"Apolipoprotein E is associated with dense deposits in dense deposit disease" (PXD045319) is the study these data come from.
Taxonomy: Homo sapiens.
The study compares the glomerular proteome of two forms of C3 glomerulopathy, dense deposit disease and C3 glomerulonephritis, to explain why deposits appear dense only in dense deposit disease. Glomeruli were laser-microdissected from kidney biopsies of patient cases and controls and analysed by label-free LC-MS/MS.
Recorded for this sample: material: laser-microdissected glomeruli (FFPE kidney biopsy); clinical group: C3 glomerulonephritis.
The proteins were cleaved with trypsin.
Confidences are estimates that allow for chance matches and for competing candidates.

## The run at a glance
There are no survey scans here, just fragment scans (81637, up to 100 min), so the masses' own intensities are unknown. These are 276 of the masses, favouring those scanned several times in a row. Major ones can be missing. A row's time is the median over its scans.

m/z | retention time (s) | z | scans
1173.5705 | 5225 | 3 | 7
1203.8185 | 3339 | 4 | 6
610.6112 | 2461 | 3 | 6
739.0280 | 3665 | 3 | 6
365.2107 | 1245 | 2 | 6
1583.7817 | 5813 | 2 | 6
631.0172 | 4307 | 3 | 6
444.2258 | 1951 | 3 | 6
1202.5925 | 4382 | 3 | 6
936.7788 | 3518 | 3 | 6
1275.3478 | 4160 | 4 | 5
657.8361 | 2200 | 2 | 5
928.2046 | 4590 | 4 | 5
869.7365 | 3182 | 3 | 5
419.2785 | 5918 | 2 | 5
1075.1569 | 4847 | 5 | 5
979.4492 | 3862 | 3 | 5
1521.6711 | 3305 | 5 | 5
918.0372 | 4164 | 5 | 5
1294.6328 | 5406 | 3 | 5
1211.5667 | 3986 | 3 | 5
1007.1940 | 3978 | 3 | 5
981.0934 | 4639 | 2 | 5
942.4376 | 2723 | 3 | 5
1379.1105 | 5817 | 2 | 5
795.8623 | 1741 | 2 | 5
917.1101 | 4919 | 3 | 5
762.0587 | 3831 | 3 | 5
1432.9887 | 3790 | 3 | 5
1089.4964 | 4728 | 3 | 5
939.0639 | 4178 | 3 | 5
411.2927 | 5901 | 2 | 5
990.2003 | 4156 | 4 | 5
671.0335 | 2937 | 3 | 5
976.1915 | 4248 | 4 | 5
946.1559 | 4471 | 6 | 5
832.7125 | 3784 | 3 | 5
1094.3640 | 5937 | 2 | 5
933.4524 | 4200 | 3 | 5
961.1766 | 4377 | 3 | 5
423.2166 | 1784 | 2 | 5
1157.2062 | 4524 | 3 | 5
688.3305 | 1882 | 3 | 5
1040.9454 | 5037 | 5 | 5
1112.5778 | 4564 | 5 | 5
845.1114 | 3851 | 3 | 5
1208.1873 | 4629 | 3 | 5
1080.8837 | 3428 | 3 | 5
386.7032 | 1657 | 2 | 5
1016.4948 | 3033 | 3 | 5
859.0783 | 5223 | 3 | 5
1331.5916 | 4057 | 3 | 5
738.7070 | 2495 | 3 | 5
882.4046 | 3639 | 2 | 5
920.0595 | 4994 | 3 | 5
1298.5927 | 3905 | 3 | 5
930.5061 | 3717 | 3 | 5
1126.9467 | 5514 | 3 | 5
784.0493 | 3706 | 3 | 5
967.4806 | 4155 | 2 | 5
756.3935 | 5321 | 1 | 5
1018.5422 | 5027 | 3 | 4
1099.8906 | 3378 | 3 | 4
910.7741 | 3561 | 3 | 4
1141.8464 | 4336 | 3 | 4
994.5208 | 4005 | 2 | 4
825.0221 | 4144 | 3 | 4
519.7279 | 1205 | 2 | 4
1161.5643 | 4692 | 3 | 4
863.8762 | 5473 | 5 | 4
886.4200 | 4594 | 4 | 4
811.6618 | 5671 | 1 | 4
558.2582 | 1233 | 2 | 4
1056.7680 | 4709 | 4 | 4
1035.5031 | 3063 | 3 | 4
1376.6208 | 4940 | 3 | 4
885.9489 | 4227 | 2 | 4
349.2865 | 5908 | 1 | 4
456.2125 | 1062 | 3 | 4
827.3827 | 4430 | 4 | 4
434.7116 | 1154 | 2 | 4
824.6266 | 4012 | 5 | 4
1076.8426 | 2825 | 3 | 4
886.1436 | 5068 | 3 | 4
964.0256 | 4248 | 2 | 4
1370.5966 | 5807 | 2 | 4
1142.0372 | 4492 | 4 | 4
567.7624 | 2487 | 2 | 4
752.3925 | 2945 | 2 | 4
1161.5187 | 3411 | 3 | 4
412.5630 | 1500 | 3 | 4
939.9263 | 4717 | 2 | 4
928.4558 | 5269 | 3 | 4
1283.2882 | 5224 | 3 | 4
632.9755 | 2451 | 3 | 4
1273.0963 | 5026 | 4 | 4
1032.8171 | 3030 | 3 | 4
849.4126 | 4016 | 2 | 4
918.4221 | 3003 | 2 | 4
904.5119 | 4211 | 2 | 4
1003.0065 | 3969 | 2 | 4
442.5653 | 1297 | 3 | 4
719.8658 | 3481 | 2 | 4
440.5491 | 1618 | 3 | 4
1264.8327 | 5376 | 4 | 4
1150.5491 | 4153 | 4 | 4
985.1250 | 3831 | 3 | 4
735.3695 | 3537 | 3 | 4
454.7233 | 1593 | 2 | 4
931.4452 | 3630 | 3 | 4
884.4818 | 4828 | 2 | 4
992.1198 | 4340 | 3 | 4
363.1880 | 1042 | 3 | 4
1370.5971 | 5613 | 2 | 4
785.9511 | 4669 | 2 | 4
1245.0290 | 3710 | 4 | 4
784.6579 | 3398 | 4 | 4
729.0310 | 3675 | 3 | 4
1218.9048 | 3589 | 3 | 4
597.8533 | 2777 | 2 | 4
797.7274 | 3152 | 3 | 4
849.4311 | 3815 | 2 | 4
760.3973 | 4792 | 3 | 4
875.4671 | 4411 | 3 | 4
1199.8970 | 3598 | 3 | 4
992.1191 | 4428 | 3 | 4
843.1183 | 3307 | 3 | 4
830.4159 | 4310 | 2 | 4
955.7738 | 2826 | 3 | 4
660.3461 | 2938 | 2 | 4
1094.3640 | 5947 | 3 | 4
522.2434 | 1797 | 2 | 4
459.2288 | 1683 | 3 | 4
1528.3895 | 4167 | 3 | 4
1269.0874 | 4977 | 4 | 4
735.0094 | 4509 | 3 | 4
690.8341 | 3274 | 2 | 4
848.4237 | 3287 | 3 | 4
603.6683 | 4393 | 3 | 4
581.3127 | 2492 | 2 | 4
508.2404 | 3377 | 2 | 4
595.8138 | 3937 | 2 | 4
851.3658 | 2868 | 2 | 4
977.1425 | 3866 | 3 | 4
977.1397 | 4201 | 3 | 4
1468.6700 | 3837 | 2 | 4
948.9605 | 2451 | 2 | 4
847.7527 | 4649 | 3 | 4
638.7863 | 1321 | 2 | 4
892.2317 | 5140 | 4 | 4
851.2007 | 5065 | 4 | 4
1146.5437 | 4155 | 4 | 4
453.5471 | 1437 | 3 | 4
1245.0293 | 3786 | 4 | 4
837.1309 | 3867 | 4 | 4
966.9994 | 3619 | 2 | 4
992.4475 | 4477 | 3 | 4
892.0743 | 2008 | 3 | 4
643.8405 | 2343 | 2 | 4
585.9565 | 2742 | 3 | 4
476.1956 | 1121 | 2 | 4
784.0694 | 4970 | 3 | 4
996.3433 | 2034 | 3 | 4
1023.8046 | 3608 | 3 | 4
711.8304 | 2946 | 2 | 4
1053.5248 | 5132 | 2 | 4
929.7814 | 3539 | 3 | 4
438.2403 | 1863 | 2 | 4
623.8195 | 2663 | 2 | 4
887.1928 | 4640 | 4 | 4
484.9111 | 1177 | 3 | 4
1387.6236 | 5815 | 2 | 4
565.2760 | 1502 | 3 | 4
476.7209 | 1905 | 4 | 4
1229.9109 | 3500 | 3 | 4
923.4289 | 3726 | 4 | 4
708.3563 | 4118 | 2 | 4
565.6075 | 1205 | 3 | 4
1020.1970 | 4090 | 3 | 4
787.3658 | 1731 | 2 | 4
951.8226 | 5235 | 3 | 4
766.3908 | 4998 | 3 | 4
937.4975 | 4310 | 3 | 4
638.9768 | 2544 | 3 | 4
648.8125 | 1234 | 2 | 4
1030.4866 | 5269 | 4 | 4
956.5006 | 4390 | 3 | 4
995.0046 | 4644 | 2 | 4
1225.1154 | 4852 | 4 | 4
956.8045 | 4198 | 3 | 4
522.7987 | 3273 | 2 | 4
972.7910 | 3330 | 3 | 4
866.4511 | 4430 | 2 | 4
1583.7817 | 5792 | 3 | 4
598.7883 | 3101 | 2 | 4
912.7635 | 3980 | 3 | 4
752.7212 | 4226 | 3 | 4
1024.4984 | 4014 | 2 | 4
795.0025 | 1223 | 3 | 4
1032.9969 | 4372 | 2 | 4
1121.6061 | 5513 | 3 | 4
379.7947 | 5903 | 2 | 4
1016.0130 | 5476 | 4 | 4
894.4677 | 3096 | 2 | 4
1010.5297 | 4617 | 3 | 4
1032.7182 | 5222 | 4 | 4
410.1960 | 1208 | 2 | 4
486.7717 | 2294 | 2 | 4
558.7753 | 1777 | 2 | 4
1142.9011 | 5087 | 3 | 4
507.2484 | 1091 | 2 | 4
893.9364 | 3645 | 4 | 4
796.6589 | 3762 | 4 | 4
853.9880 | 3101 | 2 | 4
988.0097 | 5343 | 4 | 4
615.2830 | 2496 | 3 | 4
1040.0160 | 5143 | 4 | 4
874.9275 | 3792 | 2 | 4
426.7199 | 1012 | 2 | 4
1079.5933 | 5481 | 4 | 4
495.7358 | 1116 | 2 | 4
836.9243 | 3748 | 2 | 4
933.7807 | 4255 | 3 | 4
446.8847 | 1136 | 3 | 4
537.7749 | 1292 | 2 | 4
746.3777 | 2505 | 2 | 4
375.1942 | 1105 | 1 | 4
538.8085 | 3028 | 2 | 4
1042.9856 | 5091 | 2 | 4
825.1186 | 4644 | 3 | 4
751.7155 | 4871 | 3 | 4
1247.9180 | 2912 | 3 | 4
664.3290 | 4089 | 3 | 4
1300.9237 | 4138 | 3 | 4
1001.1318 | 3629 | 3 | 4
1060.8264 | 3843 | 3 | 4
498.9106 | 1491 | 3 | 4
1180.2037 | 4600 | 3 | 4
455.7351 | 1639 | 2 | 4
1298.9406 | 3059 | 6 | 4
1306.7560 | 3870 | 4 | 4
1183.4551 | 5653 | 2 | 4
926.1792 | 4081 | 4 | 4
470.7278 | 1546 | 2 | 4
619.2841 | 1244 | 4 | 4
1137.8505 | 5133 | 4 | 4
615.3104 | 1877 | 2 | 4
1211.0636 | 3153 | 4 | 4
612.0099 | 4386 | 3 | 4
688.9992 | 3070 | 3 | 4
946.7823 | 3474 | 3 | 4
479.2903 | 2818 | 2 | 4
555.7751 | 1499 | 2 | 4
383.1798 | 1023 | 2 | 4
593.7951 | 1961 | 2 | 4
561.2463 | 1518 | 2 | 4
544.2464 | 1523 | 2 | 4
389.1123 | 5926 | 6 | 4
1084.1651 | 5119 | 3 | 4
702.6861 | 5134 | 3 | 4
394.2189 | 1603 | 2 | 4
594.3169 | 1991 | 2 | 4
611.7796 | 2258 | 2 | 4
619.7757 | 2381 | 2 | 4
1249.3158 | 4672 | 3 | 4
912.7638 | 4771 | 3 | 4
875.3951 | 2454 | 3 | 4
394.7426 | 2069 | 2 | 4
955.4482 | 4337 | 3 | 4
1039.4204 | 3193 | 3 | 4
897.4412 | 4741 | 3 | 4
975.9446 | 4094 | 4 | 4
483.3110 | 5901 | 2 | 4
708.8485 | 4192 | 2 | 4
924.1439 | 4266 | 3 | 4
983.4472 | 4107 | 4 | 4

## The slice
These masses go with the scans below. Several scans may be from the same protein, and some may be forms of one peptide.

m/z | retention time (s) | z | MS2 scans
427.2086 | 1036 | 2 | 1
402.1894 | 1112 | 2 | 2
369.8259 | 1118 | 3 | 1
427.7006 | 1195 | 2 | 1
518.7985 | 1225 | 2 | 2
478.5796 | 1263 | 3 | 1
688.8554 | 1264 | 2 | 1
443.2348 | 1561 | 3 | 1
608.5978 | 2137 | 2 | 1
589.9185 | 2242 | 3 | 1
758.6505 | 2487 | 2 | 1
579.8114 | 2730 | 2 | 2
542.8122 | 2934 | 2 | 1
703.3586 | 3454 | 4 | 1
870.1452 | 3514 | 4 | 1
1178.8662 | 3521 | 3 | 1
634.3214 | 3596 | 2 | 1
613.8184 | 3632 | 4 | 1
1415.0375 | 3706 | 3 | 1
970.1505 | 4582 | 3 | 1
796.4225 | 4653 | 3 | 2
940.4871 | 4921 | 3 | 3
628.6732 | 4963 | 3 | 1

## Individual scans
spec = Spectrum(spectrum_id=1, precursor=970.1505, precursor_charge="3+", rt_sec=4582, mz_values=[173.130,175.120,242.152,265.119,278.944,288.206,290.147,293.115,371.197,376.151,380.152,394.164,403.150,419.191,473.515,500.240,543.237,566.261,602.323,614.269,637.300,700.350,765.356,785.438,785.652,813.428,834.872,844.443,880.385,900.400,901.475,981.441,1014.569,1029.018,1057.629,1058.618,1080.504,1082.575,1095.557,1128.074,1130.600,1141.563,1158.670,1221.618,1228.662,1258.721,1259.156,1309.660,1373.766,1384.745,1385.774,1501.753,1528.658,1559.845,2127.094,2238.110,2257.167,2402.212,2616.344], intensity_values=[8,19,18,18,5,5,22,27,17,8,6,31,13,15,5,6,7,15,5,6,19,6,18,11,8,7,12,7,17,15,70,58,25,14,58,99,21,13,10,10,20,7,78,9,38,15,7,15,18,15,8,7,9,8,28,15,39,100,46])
Candidates:
  YETLFQALDRN(+0.98)GDGVVDIGELQEGLR (0.85)
  another sequence or form (0.15)
Protein: Mitochondrial adenyl nucleotide antiporter SLC25A24 (SLC25A24, Q6NUK1)
Assigned peaks: 2402.212 = y22, 901.475 = y8, 2616.344 = y24, 1228.662 = y11, 394.164 = b3, 2127.094 = y20, 293.115 = b2, 1014.569 = y9, 175.120 = y1, 765.356 = b6-NH3, 265.119 = a2, 371.197 = ELQ internal, 2238.110 = y21-NH3, 1384.745 = y13, 1128.074 = y21^2, 376.151 = b3-H2O, 844.443 = y7, 500.240 = ELQE internal, 602.323 = y5, 288.206 = y2

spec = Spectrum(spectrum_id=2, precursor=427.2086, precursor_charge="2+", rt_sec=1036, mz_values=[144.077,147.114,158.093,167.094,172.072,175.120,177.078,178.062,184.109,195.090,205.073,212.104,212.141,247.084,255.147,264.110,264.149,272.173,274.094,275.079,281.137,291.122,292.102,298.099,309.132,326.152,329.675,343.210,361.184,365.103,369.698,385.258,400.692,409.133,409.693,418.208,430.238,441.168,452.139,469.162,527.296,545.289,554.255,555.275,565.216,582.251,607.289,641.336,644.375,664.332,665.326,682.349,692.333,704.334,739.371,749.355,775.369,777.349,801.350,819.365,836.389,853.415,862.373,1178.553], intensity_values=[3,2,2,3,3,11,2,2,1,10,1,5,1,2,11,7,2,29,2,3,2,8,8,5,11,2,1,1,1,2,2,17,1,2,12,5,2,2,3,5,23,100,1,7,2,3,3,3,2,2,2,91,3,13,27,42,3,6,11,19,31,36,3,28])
Candidates:
  NGHC(+57.02)IPR (0.99)
Protein: Basement membrane-specific heparan sulfate proteoglycan core protein (HSPG2, P98160)
Assigned peaks: 545.289 = y4, 682.349 = y5, 853.415 = precursor, 272.173 = y2, 739.371 = y6, 385.258 = y3, 309.132 = b3, 255.147 = y2-NH3, 175.120 = y1, 195.090 = GH internal, 291.122 = b3-H2O, 292.102 = b3-NH3, 469.162 = b4, 298.099 = HC(+57.02) internal, 418.208 = precursor-H2O^2, 452.139 = b4-NH3, 144.077 = a2, 172.072 = b2, 167.094 = GH-CO internal, 582.251 = b5, 158.093 = y1-NH3, 565.216 = b5-NH3, 441.168 = a4, 665.326 = y5-NH3, 281.137 = a3, 554.255 = a5

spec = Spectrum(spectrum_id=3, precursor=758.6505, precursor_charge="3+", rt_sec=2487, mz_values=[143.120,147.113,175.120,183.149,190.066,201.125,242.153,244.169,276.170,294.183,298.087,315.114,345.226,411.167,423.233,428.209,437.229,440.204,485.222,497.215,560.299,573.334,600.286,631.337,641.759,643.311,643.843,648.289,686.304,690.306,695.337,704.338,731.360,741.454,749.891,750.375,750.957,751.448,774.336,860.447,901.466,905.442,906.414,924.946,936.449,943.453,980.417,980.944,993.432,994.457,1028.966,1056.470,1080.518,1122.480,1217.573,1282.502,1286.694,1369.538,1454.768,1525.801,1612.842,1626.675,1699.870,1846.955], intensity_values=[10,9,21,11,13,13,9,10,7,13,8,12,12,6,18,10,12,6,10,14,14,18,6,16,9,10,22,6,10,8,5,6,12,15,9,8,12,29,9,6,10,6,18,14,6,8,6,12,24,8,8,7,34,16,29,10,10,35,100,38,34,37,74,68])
Candidates:
  (+57.02)-C(+57.02)PIGYSGLSC(+57.02)ESC(+57.02)DAHFTR (0.85)
  another sequence or form (0.15)
Protein: Basement membrane-specific heparan sulfate proteoglycan core protein (HSPG2, P98160)
Assigned peaks: 1626.675 = y14, 1369.538 = y11, 993.432 = y8, 175.120 = y1, 423.233 = y3, 1122.480 = y9, 631.337 = y5, 497.215 = y8^2, 560.299 = y4, 190.066 = a1, 315.114 = b2, 686.304 = y18^3, 1282.502 = y10, 485.222 = b4, 774.336 = b7-H2O, 641.759 = y10^2, 1028.966 = y18^2, 276.170 = y2, 905.442 = b8, 648.289 = b5, 980.417 = y17^2

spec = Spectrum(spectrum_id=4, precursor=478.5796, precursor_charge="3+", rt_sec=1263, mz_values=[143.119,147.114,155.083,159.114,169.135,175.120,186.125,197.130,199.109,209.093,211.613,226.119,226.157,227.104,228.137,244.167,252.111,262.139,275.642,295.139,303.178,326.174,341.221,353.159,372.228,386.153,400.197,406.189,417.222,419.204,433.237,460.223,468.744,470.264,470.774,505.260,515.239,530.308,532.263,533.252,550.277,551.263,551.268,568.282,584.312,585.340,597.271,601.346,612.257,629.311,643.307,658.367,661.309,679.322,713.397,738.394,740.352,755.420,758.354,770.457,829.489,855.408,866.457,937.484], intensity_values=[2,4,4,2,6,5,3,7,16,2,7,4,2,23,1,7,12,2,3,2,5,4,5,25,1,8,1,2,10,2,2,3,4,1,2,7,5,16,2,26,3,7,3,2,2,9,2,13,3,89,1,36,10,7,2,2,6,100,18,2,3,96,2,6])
Candidates:
  (+57.02)-GHTPTQPGALNQR (0.60)
  GH(+57.02)TPTQPGALNQR (0.15)
  another sequence or form (0.25)
Protein: Basement membrane-specific heparan sulfate proteoglycan core protein (HSPG2, P98160), if the peptide is right
Assigned peaks for the leading candidate: 755.420 = y7, 658.367 = y6, 533.252 = b5-H2O, 353.159 = b3, 199.109 = TP internal, 530.308 = y4, 601.346 = y5, 252.111 = b2, 661.309 = b6-H2O, 417.222 = y3, 679.322 = b6, 551.263 = b5, 175.120 = y1, 303.178 = y2, 155.083 = PG internal, 226.119 = QP internal, 738.394 = y7-NH3, 866.457 = y8-NH3, 228.137 = LN internal, 400.197 = y3-NH3

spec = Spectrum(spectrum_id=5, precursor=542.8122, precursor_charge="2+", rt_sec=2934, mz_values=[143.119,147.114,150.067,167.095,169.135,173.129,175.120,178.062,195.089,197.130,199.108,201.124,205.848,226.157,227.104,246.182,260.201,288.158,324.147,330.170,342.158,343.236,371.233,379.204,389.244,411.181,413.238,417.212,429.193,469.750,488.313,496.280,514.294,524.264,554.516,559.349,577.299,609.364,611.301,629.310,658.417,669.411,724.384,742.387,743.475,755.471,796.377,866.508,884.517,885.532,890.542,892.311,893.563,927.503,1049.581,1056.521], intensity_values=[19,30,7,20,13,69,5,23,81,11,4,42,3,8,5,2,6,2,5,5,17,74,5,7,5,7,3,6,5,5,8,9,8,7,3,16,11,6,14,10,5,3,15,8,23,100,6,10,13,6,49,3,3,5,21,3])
Candidates:
  GHFSISIPVK (0.99)
Protein: Alpha-2-macroglobulin (A2M, P01023)
Assigned peaks: 195.089 = b2, 343.236 = y3, 173.129 = SI-CO internal, 890.542 = y8, 201.124 = SI internal, 147.114 = y1, 743.475 = y7, 167.095 = a2, 342.158 = b3, 724.384 = b7-H2O, 611.301 = b6-H2O, 169.135 = PV-CO internal, 197.130 = PV internal, 629.310 = b6, 742.387 = b7, 514.294 = y9^2, 524.264 = b5-H2O, 411.181 = b4-H2O, 324.147 = b3-H2O, 429.193 = b4, 246.182 = y2, 288.158 = SIS internal

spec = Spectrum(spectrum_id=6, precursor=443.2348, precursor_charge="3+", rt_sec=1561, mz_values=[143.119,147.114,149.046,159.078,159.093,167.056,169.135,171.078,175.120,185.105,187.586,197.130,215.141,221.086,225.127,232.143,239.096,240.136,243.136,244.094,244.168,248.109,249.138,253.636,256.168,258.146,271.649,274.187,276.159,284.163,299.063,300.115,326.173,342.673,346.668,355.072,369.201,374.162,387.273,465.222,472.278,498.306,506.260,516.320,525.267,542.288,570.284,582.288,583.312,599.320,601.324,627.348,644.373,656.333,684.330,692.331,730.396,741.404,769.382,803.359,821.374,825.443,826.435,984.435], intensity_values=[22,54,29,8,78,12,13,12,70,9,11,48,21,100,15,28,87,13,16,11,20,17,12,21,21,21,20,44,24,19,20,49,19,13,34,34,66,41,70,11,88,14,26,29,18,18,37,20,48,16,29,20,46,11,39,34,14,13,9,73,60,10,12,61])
Candidates:
  (+57.02)-C(+57.02)RPVNQEIVR (0.70)
  another sequence or form (0.30)
Protein: Basement membrane-specific heparan sulfate proteoglycan core protein (HSPG2, P98160), if the peptide is right
Assigned peaks: 387.273 = y3, 175.120 = y1, 644.373 = y5, 274.187 = y2, 374.162 = b2, 684.330 = b5, 570.284 = b4, 516.320 = y4, 627.348 = y5-NH3, 542.288 = a4, 498.306 = y4-H2O, 741.404 = y6-NH3, 187.586 = b2^2, 656.333 = a5

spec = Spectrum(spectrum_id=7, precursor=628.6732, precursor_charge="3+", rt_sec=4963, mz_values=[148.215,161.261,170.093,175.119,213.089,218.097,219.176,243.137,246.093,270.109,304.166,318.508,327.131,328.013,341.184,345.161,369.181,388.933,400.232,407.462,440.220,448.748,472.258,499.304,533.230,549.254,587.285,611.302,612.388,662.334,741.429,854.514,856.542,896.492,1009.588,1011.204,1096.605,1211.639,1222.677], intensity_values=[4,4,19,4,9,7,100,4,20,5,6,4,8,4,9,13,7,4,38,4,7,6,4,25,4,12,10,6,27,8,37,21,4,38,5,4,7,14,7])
Candidates:
  (+57.02)-GMVFGIPDGVLELVPQR (0.70)
  another sequence or form (0.30)
Protein: Basement membrane-specific heparan sulfate proteoglycan core protein (HSPG2, P98160), if the peptide is right
Assigned peaks: 400.232 = y3, 741.429 = y6, 612.388 = y5, 499.304 = y4, 854.514 = y7, 246.093 = b2, 345.161 = b3, 549.254 = b5, 213.089 = PD internal, 662.334 = b6, 1222.677 = y11, 369.181 = PDGV internal, 218.097 = a2, 304.166 = VFG internal, 611.302 = PDGVLE internal, 270.109 = PDG internal, 175.119 = y1, 243.137 = LE internal

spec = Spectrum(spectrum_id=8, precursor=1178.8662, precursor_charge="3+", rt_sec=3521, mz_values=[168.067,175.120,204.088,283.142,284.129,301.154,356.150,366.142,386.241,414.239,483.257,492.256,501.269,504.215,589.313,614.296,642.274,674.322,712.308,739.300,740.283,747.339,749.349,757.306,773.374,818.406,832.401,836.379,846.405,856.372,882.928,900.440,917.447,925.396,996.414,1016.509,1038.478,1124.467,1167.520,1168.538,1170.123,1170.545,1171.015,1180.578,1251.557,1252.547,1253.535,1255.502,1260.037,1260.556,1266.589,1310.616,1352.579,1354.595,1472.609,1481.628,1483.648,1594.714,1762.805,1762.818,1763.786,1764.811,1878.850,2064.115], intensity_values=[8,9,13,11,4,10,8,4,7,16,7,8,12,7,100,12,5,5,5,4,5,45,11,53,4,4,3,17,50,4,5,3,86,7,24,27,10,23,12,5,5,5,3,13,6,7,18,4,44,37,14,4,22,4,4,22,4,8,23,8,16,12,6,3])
Candidates:
  (+57.02)-VSGISMDVAVPEETGQDPALEVEQC(+57.02)SC(+57.02)PPGYR (0.75)
  another sequence or form (0.25)
Protein: Basement membrane-specific heparan sulfate proteoglycan core protein (HSPG2, P98160), if the peptide is right
Assigned peaks: 589.313 = y5, 917.447 = b9, 846.405 = b8, 747.339 = b7, 1260.037 = y22^2, 1016.509 = b10, 996.414 = y8, 1124.467 = y9, 1762.805 = y15, 1481.628 = y12, 1352.579 = y11, 836.379 = y7, 414.239 = b4, 501.269 = b5, 614.296 = b6-H2O, 749.349 = y6, 283.142 = b3-H2O, 301.154 = b3, 175.120 = y1, 1594.714 = y13, 492.256 = y4, 356.150 = PEE internal, 386.241 = a4, 483.257 = b5-H2O, 1251.557 = y22-NH3^2, 642.274 = PEETGQ internal

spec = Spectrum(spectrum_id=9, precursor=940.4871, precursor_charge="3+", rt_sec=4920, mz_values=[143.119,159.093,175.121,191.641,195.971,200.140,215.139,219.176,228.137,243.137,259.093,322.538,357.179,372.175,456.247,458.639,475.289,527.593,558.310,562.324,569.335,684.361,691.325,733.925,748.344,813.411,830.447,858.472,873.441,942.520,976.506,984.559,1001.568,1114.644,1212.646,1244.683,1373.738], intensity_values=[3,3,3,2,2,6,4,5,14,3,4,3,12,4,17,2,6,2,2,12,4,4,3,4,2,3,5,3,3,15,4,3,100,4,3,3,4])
Candidates:
  NLEVLNFFNN(+0.98)QIEELPTQISSLQK (0.25)
  NLEVLNFFN(+0.98)NQIEELPTQISSLQK (0.20)
  NLEVLN(+0.98)FFNNQIEELPTQISSLQK (0.20)
  NLEVLNFFNNQ(+0.98)IEELPTQISSLQK (0.10)
  another sequence or form (0.25)
Protein: Ras suppressor protein 1 (RSU1, Q15404), if the peptide is right
Assigned peaks for the leading candidate: 1001.568 = y9, 456.247 = b4, 228.137 = b2, 357.179 = b3, 562.324 = y5, 200.140 = a2, 475.289 = y4, 830.447 = b7, 372.175 = IEE internal, 259.093 = EE internal, 569.335 = b5, 215.139 = LE-CO internal, 1114.644 = y10, 243.137 = LE internal, 813.411 = b7-NH3

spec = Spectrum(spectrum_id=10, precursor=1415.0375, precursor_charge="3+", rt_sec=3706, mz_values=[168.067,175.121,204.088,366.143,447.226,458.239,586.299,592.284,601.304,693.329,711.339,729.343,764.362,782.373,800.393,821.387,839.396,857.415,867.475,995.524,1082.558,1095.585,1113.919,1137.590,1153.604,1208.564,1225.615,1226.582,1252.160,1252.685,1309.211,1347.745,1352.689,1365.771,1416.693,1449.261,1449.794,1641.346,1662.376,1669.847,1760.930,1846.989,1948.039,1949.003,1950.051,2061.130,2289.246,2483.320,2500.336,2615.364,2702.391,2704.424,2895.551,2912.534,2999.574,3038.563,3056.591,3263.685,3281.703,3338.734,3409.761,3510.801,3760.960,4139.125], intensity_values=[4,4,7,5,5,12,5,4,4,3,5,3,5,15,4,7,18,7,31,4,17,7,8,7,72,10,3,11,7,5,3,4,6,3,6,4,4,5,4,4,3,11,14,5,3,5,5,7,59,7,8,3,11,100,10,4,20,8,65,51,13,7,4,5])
Candidates: unidentified

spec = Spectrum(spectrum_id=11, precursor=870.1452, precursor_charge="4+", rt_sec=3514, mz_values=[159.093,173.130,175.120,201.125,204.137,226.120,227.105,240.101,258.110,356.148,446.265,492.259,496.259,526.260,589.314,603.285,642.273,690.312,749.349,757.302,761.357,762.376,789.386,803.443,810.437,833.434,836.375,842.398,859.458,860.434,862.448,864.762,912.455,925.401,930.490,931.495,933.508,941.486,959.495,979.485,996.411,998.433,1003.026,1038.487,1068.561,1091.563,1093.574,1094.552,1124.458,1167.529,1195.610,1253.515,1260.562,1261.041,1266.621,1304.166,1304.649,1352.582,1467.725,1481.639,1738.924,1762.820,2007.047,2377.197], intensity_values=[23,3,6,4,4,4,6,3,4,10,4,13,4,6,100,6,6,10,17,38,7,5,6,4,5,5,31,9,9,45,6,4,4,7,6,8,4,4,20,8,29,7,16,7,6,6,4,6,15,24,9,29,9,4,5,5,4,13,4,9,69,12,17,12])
Candidates:
  VSGISMDVAVPEETGQDPALEVEQC(+57.02)SC(+57.02)PPGYR (0.90)
Protein: Basement membrane-specific heparan sulfate proteoglycan core protein (HSPG2, P98160)
Assigned peaks: 589.314 = y5, 860.434 = b9, 836.375 = y7, 1253.515 = y10, 996.411 = y8, 959.495 = b10, 749.349 = y6, 1124.458 = y9, 1352.582 = y11, 492.259 = y4, 1762.820 = y15, 356.148 = PEE internal, 690.312 = b7, 1481.639 = y12, 842.398 = b9-H2O, 931.495 = a10, 227.105 = PE internal, 175.120 = y1, 789.386 = b8, 258.110 = EQ internal, 226.120 = b3-H2O, 201.125 = IS internal, 941.486 = b10-H2O, 240.101 = EQ-H2O internal, 173.130 = IS-CO internal

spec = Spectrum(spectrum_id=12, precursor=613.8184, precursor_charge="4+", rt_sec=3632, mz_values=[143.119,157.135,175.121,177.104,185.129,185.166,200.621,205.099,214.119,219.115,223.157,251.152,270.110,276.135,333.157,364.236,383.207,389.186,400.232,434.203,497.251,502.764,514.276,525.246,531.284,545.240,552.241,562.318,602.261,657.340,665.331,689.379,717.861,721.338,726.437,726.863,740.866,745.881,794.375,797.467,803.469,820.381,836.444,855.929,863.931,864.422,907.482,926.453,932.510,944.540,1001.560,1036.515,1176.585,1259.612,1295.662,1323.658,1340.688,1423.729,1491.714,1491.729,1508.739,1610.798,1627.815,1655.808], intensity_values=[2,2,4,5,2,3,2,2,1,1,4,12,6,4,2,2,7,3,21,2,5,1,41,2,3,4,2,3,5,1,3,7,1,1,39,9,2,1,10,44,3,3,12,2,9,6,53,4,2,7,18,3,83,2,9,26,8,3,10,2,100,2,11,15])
Candidates:
  HLISTHFAPGDFQGFALVNPQR (0.99)
Protein: Basement membrane-specific heparan sulfate proteoglycan core protein (HSPG2, P98160)
Assigned peaks: 1508.739 = b14, 1176.585 = b11, 907.482 = b8, 797.467 = y7, 514.276 = y4, 726.437 = y6, 1323.658 = b12, 400.232 = y3, 1001.560 = y9, 1655.808 = b15, 836.444 = b7, 251.152 = b2, 1627.815 = a15, 1491.714 = b14-NH3, 863.931 = b16^2, 1295.662 = a12, 689.379 = b6, 944.540 = y8, 383.207 = y3-NH3, 270.110 = PGD internal, 602.261 = PGDFQG internal, 497.251 = y4-NH3, 177.104 = GF-CO internal, 545.240 = PGDFQ internal, 276.135 = FQ internal, 223.157 = a2, 175.121 = y1, 1036.515 = y19-NH3^2, 531.284 = b10^2, 364.236 = b3, 205.099 = GF internal, 200.621 = y3^2, 333.157 = FQG internal, 185.129 = AL internal, 157.135 = AL-CO internal, 214.119 = VN internal, 219.115 = FA internal

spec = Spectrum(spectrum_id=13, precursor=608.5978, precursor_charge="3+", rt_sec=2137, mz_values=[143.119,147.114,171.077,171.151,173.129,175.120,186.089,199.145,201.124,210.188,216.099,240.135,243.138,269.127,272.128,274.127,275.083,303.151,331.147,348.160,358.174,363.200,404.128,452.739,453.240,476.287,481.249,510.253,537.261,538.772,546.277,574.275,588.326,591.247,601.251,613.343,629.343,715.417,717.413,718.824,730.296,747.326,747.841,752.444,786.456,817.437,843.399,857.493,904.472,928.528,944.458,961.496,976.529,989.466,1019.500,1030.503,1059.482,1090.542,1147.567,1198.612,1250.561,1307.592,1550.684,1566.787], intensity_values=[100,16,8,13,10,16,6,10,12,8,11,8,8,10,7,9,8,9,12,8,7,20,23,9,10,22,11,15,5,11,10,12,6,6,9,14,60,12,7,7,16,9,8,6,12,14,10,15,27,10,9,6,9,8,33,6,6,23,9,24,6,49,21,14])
Candidates:
  (+57.02)-LC(+57.02)NEC(+57.02)ADGSFHLSTR (0.30)
  LC(+57.02)NEC(+57.02)ADGSFH(+57.02)LSTR (0.20)
  another sequence or form (0.50)
Protein: Basement membrane-specific heparan sulfate proteoglycan core protein (HSPG2, P98160), if the peptide is right
Assigned peaks for the leading candidate: 143.119 = a1, 1019.500 = y9, 904.472 = y8, 1090.542 = y10, 404.128 = C(+57.02)NE internal, 476.287 = y4, 363.200 = y3, 175.120 = y1, 510.253 = y9^2, 613.343 = y5, 331.147 = b2, 453.240 = y8^2+i, 747.326 = y13^2, 452.739 = y8^2, 303.151 = a2, 1250.561 = y11, 537.261 = y10-NH3^2

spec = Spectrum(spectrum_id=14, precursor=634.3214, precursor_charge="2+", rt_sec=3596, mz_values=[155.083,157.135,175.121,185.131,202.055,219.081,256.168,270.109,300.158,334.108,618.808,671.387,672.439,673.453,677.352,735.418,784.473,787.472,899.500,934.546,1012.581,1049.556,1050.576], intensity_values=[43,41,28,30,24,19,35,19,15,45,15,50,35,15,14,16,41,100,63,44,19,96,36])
Candidates:
  AM(+15.99)DFN(+0.98)GILTIR (0.99)
Protein: Basement membrane-specific heparan sulfate proteoglycan core protein (HSPG2, P98160)
Assigned peaks: 787.472 = y7, 1049.556 = y9, 334.108 = b3, 934.546 = y8, 155.083 = b2-CH4SO, 672.439 = y6, 175.121 = y1, 270.109 = b3-CH4SO, 219.081 = b2

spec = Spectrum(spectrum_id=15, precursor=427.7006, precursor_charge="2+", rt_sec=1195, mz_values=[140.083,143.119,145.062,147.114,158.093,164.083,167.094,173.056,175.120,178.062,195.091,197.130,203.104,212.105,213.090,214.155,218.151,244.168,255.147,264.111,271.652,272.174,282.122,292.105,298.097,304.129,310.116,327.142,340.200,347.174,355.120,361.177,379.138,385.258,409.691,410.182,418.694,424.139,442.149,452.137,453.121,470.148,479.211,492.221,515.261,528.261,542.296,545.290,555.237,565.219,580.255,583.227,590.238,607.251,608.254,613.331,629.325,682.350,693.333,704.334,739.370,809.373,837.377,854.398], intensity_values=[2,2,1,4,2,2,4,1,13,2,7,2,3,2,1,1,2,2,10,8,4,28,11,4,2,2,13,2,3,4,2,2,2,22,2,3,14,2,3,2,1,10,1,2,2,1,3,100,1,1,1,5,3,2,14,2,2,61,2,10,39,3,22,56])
Compared with scan 2, the neutral mass is about 0.98 Da heavier. Shared peaks include that scan's y1, y2, y3, y4, y5 and y6. Moved by the same mass: that scan's b2 to 173.056, b3 to 310.116, b4 to 470.148, b5 to 583.227.
Candidates:
  N(+0.98)GHC(+57.02)IPR (0.99)
Protein: Basement membrane-specific heparan sulfate proteoglycan core protein (HSPG2, P98160)
Assigned peaks: 545.290 = y4, 682.350 = y5, 854.398 = precursor, 739.370 = y6, 272.174 = y2, 385.258 = y3, 418.694 = precursor-H2O^2, 175.120 = y1, 310.116 = b3, 282.122 = a3, 255.147 = y2-NH3, 470.148 = b4, 195.091 = GH internal, 583.227 = b5, 292.105 = b3-H2O, 167.094 = GH-CO internal, 452.137 = b4-H2O, 298.097 = HC(+57.02) internal, 158.093 = y1-NH3, 355.120 = GHC(+57.02) internal, 555.237 = a5, 528.261 = y4-NH3, 453.121 = b4-NH3, 145.062 = a2, 173.056 = b2, 565.219 = b5-H2O

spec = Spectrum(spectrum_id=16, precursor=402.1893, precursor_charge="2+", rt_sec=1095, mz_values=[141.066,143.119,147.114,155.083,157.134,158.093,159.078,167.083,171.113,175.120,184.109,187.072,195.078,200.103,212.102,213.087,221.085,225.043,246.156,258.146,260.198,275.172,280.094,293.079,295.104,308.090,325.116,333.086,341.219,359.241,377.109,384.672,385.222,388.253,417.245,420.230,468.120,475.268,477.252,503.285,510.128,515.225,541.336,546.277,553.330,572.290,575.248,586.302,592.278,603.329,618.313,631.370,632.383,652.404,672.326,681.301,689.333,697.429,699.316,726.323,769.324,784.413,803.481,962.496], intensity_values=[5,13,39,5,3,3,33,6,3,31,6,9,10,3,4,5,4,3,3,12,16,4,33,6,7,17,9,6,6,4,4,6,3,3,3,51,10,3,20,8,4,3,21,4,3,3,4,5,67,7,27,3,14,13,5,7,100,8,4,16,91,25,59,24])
Candidates:
  NPDGC(+57.02)LK (0.99)
Protein: Basement membrane-specific heparan sulfate proteoglycan core protein (HSPG2, P98160)
Assigned peaks: 689.333 = y6, 592.278 = y5, 420.230 = y3, 147.114 = y1, 477.252 = y4, 260.198 = y2, 195.078 = b2-NH3, 184.109 = a2, 333.086 = DGC(+57.02) internal, 212.102 = b2, 575.248 = y5-NH3

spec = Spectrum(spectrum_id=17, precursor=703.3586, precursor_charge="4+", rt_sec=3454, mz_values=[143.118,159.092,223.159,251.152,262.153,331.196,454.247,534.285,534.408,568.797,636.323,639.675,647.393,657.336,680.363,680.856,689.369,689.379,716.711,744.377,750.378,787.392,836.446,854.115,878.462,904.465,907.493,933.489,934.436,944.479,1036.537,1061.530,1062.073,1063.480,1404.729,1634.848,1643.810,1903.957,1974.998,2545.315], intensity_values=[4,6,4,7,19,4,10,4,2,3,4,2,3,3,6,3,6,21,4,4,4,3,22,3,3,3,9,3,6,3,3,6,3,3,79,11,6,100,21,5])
Compared with scan 12, the neutral mass is about 358.16 Da heavier. Recurring here: that scan's b2, b6, b7 and b8.
Candidates:
  HLISTHFAPGDFQGFALVNPQRN(+0.98)SR (0.85)
  another sequence or form (0.15)
Protein: Basement membrane-specific heparan sulfate proteoglycan core protein (HSPG2, P98160)
Assigned peaks: 1903.957 = y17, 836.446 = b7, 1974.998 = y18, 262.153 = y2, 1634.848 = y14, 454.247 = b8^2, 907.493 = b8, 251.152 = b2, 680.363 = y12^2, 1061.530 = y19^2, 689.369 = b6, 223.159 = a2, 534.285 = y9-NH3^2, 787.392 = y21^3

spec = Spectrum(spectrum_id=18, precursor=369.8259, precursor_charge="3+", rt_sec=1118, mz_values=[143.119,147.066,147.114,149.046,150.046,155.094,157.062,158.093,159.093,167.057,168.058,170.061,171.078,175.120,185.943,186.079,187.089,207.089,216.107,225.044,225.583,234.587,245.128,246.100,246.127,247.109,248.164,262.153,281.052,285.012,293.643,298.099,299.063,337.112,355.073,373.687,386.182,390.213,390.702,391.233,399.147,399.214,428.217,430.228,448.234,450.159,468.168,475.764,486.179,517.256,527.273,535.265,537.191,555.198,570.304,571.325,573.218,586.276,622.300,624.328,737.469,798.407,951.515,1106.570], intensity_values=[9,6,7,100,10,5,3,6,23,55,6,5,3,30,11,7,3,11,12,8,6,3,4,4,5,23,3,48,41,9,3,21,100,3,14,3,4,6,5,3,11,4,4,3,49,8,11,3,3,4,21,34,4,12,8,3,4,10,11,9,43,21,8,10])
Candidates:
  HC(+57.02)TSSSWSR (0.99)
Protein: Basement membrane-specific heparan sulfate proteoglycan core protein (HSPG2, P98160)
Assigned peaks: 448.234 = y3, 262.153 = y2, 535.265 = y4, 175.120 = y1, 159.093 = immonium W, 298.099 = b2, 216.107 = y3-NH3^2, 555.198 = b5-H2O, 399.147 = b3, 622.300 = y5, 468.168 = b4-H2O, 158.093 = y1-NH3, 517.256 = y4-H2O, 245.128 = y2-NH3, 573.218 = b5, 486.179 = b4, 234.587 = b4-H2O^2

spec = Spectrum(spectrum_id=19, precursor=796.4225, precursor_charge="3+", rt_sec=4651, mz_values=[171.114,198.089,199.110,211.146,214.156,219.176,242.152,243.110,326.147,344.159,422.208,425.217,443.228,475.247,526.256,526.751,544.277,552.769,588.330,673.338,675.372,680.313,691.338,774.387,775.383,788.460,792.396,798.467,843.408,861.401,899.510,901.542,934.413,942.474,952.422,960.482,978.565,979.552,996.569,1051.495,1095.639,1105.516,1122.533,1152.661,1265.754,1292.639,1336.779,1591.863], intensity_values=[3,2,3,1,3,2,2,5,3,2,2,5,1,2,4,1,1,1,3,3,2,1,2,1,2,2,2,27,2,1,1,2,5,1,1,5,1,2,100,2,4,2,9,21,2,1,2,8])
Candidates:
  (+57.02)-GQTVTFTC(+57.02)VAIGVPTPIINWR (0.70)
  another sequence or form (0.30)
Protein: Basement membrane-specific heparan sulfate proteoglycan core protein (HSPG2, P98160), if the peptide is right
Assigned peaks: 996.569 = y8, 798.467 = y6, 1152.661 = y10, 1122.533 = b10, 243.110 = b2, 934.413 = b8-H2O, 425.217 = b4-H2O, 1095.639 = y9, 171.114 = VA internal, 588.330 = y4, 199.110 = PT internal, 326.147 = b3-H2O, 673.338 = b6-H2O, 792.396 = b7, 242.152 = AIG internal, 691.338 = b6, 1051.495 = b9, 1105.516 = b10-NH3, 344.159 = b3, 979.552 = y8-NH3, 1265.754 = y11, 1336.779 = y12, 475.247 = y3, 544.277 = b5, 443.228 = b4, 978.565 = y8-H2O, 211.146 = PI internal, 1292.639 = b12, 952.422 = b8, 774.387 = b7-H2O, 899.510 = y7

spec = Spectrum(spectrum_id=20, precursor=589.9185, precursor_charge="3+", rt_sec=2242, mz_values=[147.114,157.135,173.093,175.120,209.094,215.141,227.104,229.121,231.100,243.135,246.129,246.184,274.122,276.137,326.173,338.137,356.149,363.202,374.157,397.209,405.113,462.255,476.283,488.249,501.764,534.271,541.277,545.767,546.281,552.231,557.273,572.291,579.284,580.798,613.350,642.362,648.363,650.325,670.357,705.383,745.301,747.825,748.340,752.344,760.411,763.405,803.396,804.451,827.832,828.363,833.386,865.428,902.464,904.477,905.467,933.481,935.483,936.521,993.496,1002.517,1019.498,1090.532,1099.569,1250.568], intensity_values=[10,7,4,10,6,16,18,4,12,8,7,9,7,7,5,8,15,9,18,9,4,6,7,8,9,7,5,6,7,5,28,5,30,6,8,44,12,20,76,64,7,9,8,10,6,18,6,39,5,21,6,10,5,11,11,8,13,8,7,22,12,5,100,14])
Candidates:
  LC(+57.02)N(+0.98)EC(+57.02)ADGSFHLSTR (0.85)
  another sequence or form (0.15)
Protein: Basement membrane-specific heparan sulfate proteoglycan core protein (HSPG2, P98160)
Assigned peaks: 1250.568 = y11, 1019.498 = y9, 904.477 = y8, 175.120 = y1, 363.202 = y3, 747.825 = y13^2, 613.350 = y5, 246.129 = a2, 476.283 = y4, 274.122 = b2, 760.411 = y6, 545.767 = y10^2, 827.832 = y14^2, 1090.532 = y10, 552.231 = y14^3

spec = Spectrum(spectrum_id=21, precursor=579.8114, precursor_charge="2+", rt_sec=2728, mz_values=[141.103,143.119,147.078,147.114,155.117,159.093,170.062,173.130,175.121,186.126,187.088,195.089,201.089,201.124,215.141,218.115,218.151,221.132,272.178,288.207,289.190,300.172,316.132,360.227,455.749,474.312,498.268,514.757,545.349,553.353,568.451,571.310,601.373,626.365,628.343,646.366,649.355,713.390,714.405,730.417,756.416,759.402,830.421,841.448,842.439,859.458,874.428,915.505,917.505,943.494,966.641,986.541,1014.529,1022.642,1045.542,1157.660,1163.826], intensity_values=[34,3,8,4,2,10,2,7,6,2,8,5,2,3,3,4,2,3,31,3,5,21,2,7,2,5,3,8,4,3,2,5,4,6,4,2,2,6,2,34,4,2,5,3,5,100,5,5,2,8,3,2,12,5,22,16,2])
Candidates:
  LWEEQLAAAK (0.99)
Protein: Glucosidase 2 subunit beta (PRKCSH, P14314)
Assigned peaks: 859.458 = y8, 730.417 = y7, 272.178 = a2, 1045.542 = y9, 300.172 = b2, 159.093 = immonium W, 514.757 = y9-NH3^2, 360.227 = y4, 713.390 = y7-NH3, 289.190 = y3, 842.439 = y8-NH3, 601.373 = y6, 147.114 = y1, 841.448 = y8-H2O, 201.124 = y2-NH3, 218.151 = y2, 316.132 = WE internal

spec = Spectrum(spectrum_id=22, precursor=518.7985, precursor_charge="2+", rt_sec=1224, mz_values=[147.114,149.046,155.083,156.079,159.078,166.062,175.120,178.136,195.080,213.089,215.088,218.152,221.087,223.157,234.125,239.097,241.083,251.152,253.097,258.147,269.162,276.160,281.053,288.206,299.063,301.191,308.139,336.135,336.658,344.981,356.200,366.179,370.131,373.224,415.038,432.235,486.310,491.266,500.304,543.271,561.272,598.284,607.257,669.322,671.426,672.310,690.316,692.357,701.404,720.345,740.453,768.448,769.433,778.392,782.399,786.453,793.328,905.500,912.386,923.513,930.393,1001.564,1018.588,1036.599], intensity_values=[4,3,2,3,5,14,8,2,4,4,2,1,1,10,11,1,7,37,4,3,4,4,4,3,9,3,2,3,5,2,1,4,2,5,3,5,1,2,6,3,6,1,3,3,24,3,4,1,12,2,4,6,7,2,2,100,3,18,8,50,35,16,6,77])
Candidates:
  LHN(+0.98)GKLPTR (0.99)
Protein: Basement membrane-specific heparan sulfate proteoglycan core protein (HSPG2, P98160)
Assigned peaks: 786.453 = y7, 1036.599 = precursor, 923.513 = y8, 251.152 = b2, 671.426 = y6, 905.500 = y8-H2O, 223.157 = a2, 175.120 = y1, 769.433 = y7-NH3, 768.448 = y7-H2O, 373.224 = y3, 366.179 = b3, 253.097 = HN(+0.98) internal, 486.310 = y4, 356.200 = y3-NH3

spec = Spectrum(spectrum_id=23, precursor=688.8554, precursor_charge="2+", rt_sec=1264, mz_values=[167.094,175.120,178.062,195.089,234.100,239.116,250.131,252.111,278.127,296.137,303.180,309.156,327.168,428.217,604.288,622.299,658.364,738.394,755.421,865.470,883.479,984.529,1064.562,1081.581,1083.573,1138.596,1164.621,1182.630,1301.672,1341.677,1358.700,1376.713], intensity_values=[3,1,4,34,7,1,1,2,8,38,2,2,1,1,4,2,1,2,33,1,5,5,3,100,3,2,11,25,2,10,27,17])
Candidates:
  GHTPTQPGALNQR (0.99)
Protein: Basement membrane-specific heparan sulfate proteoglycan core protein (HSPG2, P98160)
Assigned peaks: 1081.581 = y10, 296.137 = b3, 195.089 = b2, 755.421 = y7, 1182.630 = y11, 1376.713 = precursor, 1164.621 = y11-H2O, 278.127 = b3-H2O, 883.479 = y8, 984.529 = y9, 604.288 = b6-H2O, 1064.562 = y10-NH3, 167.094 = a2, 303.180 = y2, 622.299 = b6, 738.394 = y7-NH3, 309.156 = PTQ-H2O internal, 1301.672 = y12-H2O, 175.120 = y1, 327.168 = PTQ internal, 428.217 = TPTQ internal, 239.116 = HT internal, 658.364 = y6

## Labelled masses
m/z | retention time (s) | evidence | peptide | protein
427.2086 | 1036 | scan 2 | NGHC(+57.02)IPR | HSPG2
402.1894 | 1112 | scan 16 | NPDGC(+57.02)LK | HSPG2
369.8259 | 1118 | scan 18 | HC(+57.02)TSSSWSR | HSPG2
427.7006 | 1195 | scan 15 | N(+0.98)GHC(+57.02)IPR | HSPG2
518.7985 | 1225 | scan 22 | LHN(+0.98)GKLPTR | HSPG2
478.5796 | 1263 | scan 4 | (+57.02)-GHTPTQPGALNQR (uncertain) | HSPG2, if the peptide is right
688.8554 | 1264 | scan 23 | GHTPTQPGALNQR | HSPG2
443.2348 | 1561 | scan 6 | (+57.02)-C(+57.02)RPVNQEIVR (uncertain) | HSPG2, if the peptide is right
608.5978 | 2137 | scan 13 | (+57.02)-LC(+57.02)NEC(+57.02)ADGSFHLSTR (only a guess) | HSPG2, if the peptide is right
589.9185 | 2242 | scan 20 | LC(+57.02)N(+0.98)EC(+57.02)ADGSFHLSTR | HSPG2
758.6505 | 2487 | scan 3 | (+57.02)-C(+57.02)PIGYSGLSC(+57.02)ESC(+57.02)DAHFTR | HSPG2
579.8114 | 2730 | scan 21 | LWEEQLAAAK | PRKCSH
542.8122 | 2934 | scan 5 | GHFSISIPVK | A2M
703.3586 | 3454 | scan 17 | HLISTHFAPGDFQGFALVNPQRN(+0.98)SR | HSPG2
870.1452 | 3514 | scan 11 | VSGISMDVAVPEETGQDPALEVEQC(+57.02)SC(+57.02)PPGYR | HSPG2
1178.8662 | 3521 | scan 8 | (+57.02)-VSGISMDVAVPEETGQDPALEVEQC(+57.02)SC(+57.02)PPGYR (uncertain) | HSPG2, if the peptide is right
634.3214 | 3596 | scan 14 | AM(+15.99)DFN(+0.98)GILTIR | HSPG2
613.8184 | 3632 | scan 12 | HLISTHFAPGDFQGFALVNPQR | HSPG2
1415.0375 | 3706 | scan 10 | not assigned | -
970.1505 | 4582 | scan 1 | YETLFQALDRN(+0.98)GDGVVDIGELQEGLR | SLC25A24
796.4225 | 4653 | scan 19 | (+57.02)-GQTVTFTC(+57.02)VAIGVPTPIINWR (uncertain) | HSPG2, if the peptide is right
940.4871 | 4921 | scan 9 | NLEVLNFFNN(+0.98)QIEELPTQISSLQK (only a guess) | RSU1, if the peptide is right
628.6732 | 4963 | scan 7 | (+57.02)-GMVFGIPDGVLELVPQR (uncertain) | HSPG2, if the peptide is right

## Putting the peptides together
- Scans 2, 3, 11, 12, 14, 15, 16, 17, 18, 20, 22 and 23: 11 peptides of Basement membrane-specific heparan sulfate proteoglycan core protein (HSPG2, P98160). These scans cover residues 294-300, 648-660, 733-751, 902-923, 932-940, 1102-1133, 1342-1366 and 1809-1828 of its 4391 residues. Scans 4, 6, 7, 8, 13 and 19 may belong here too.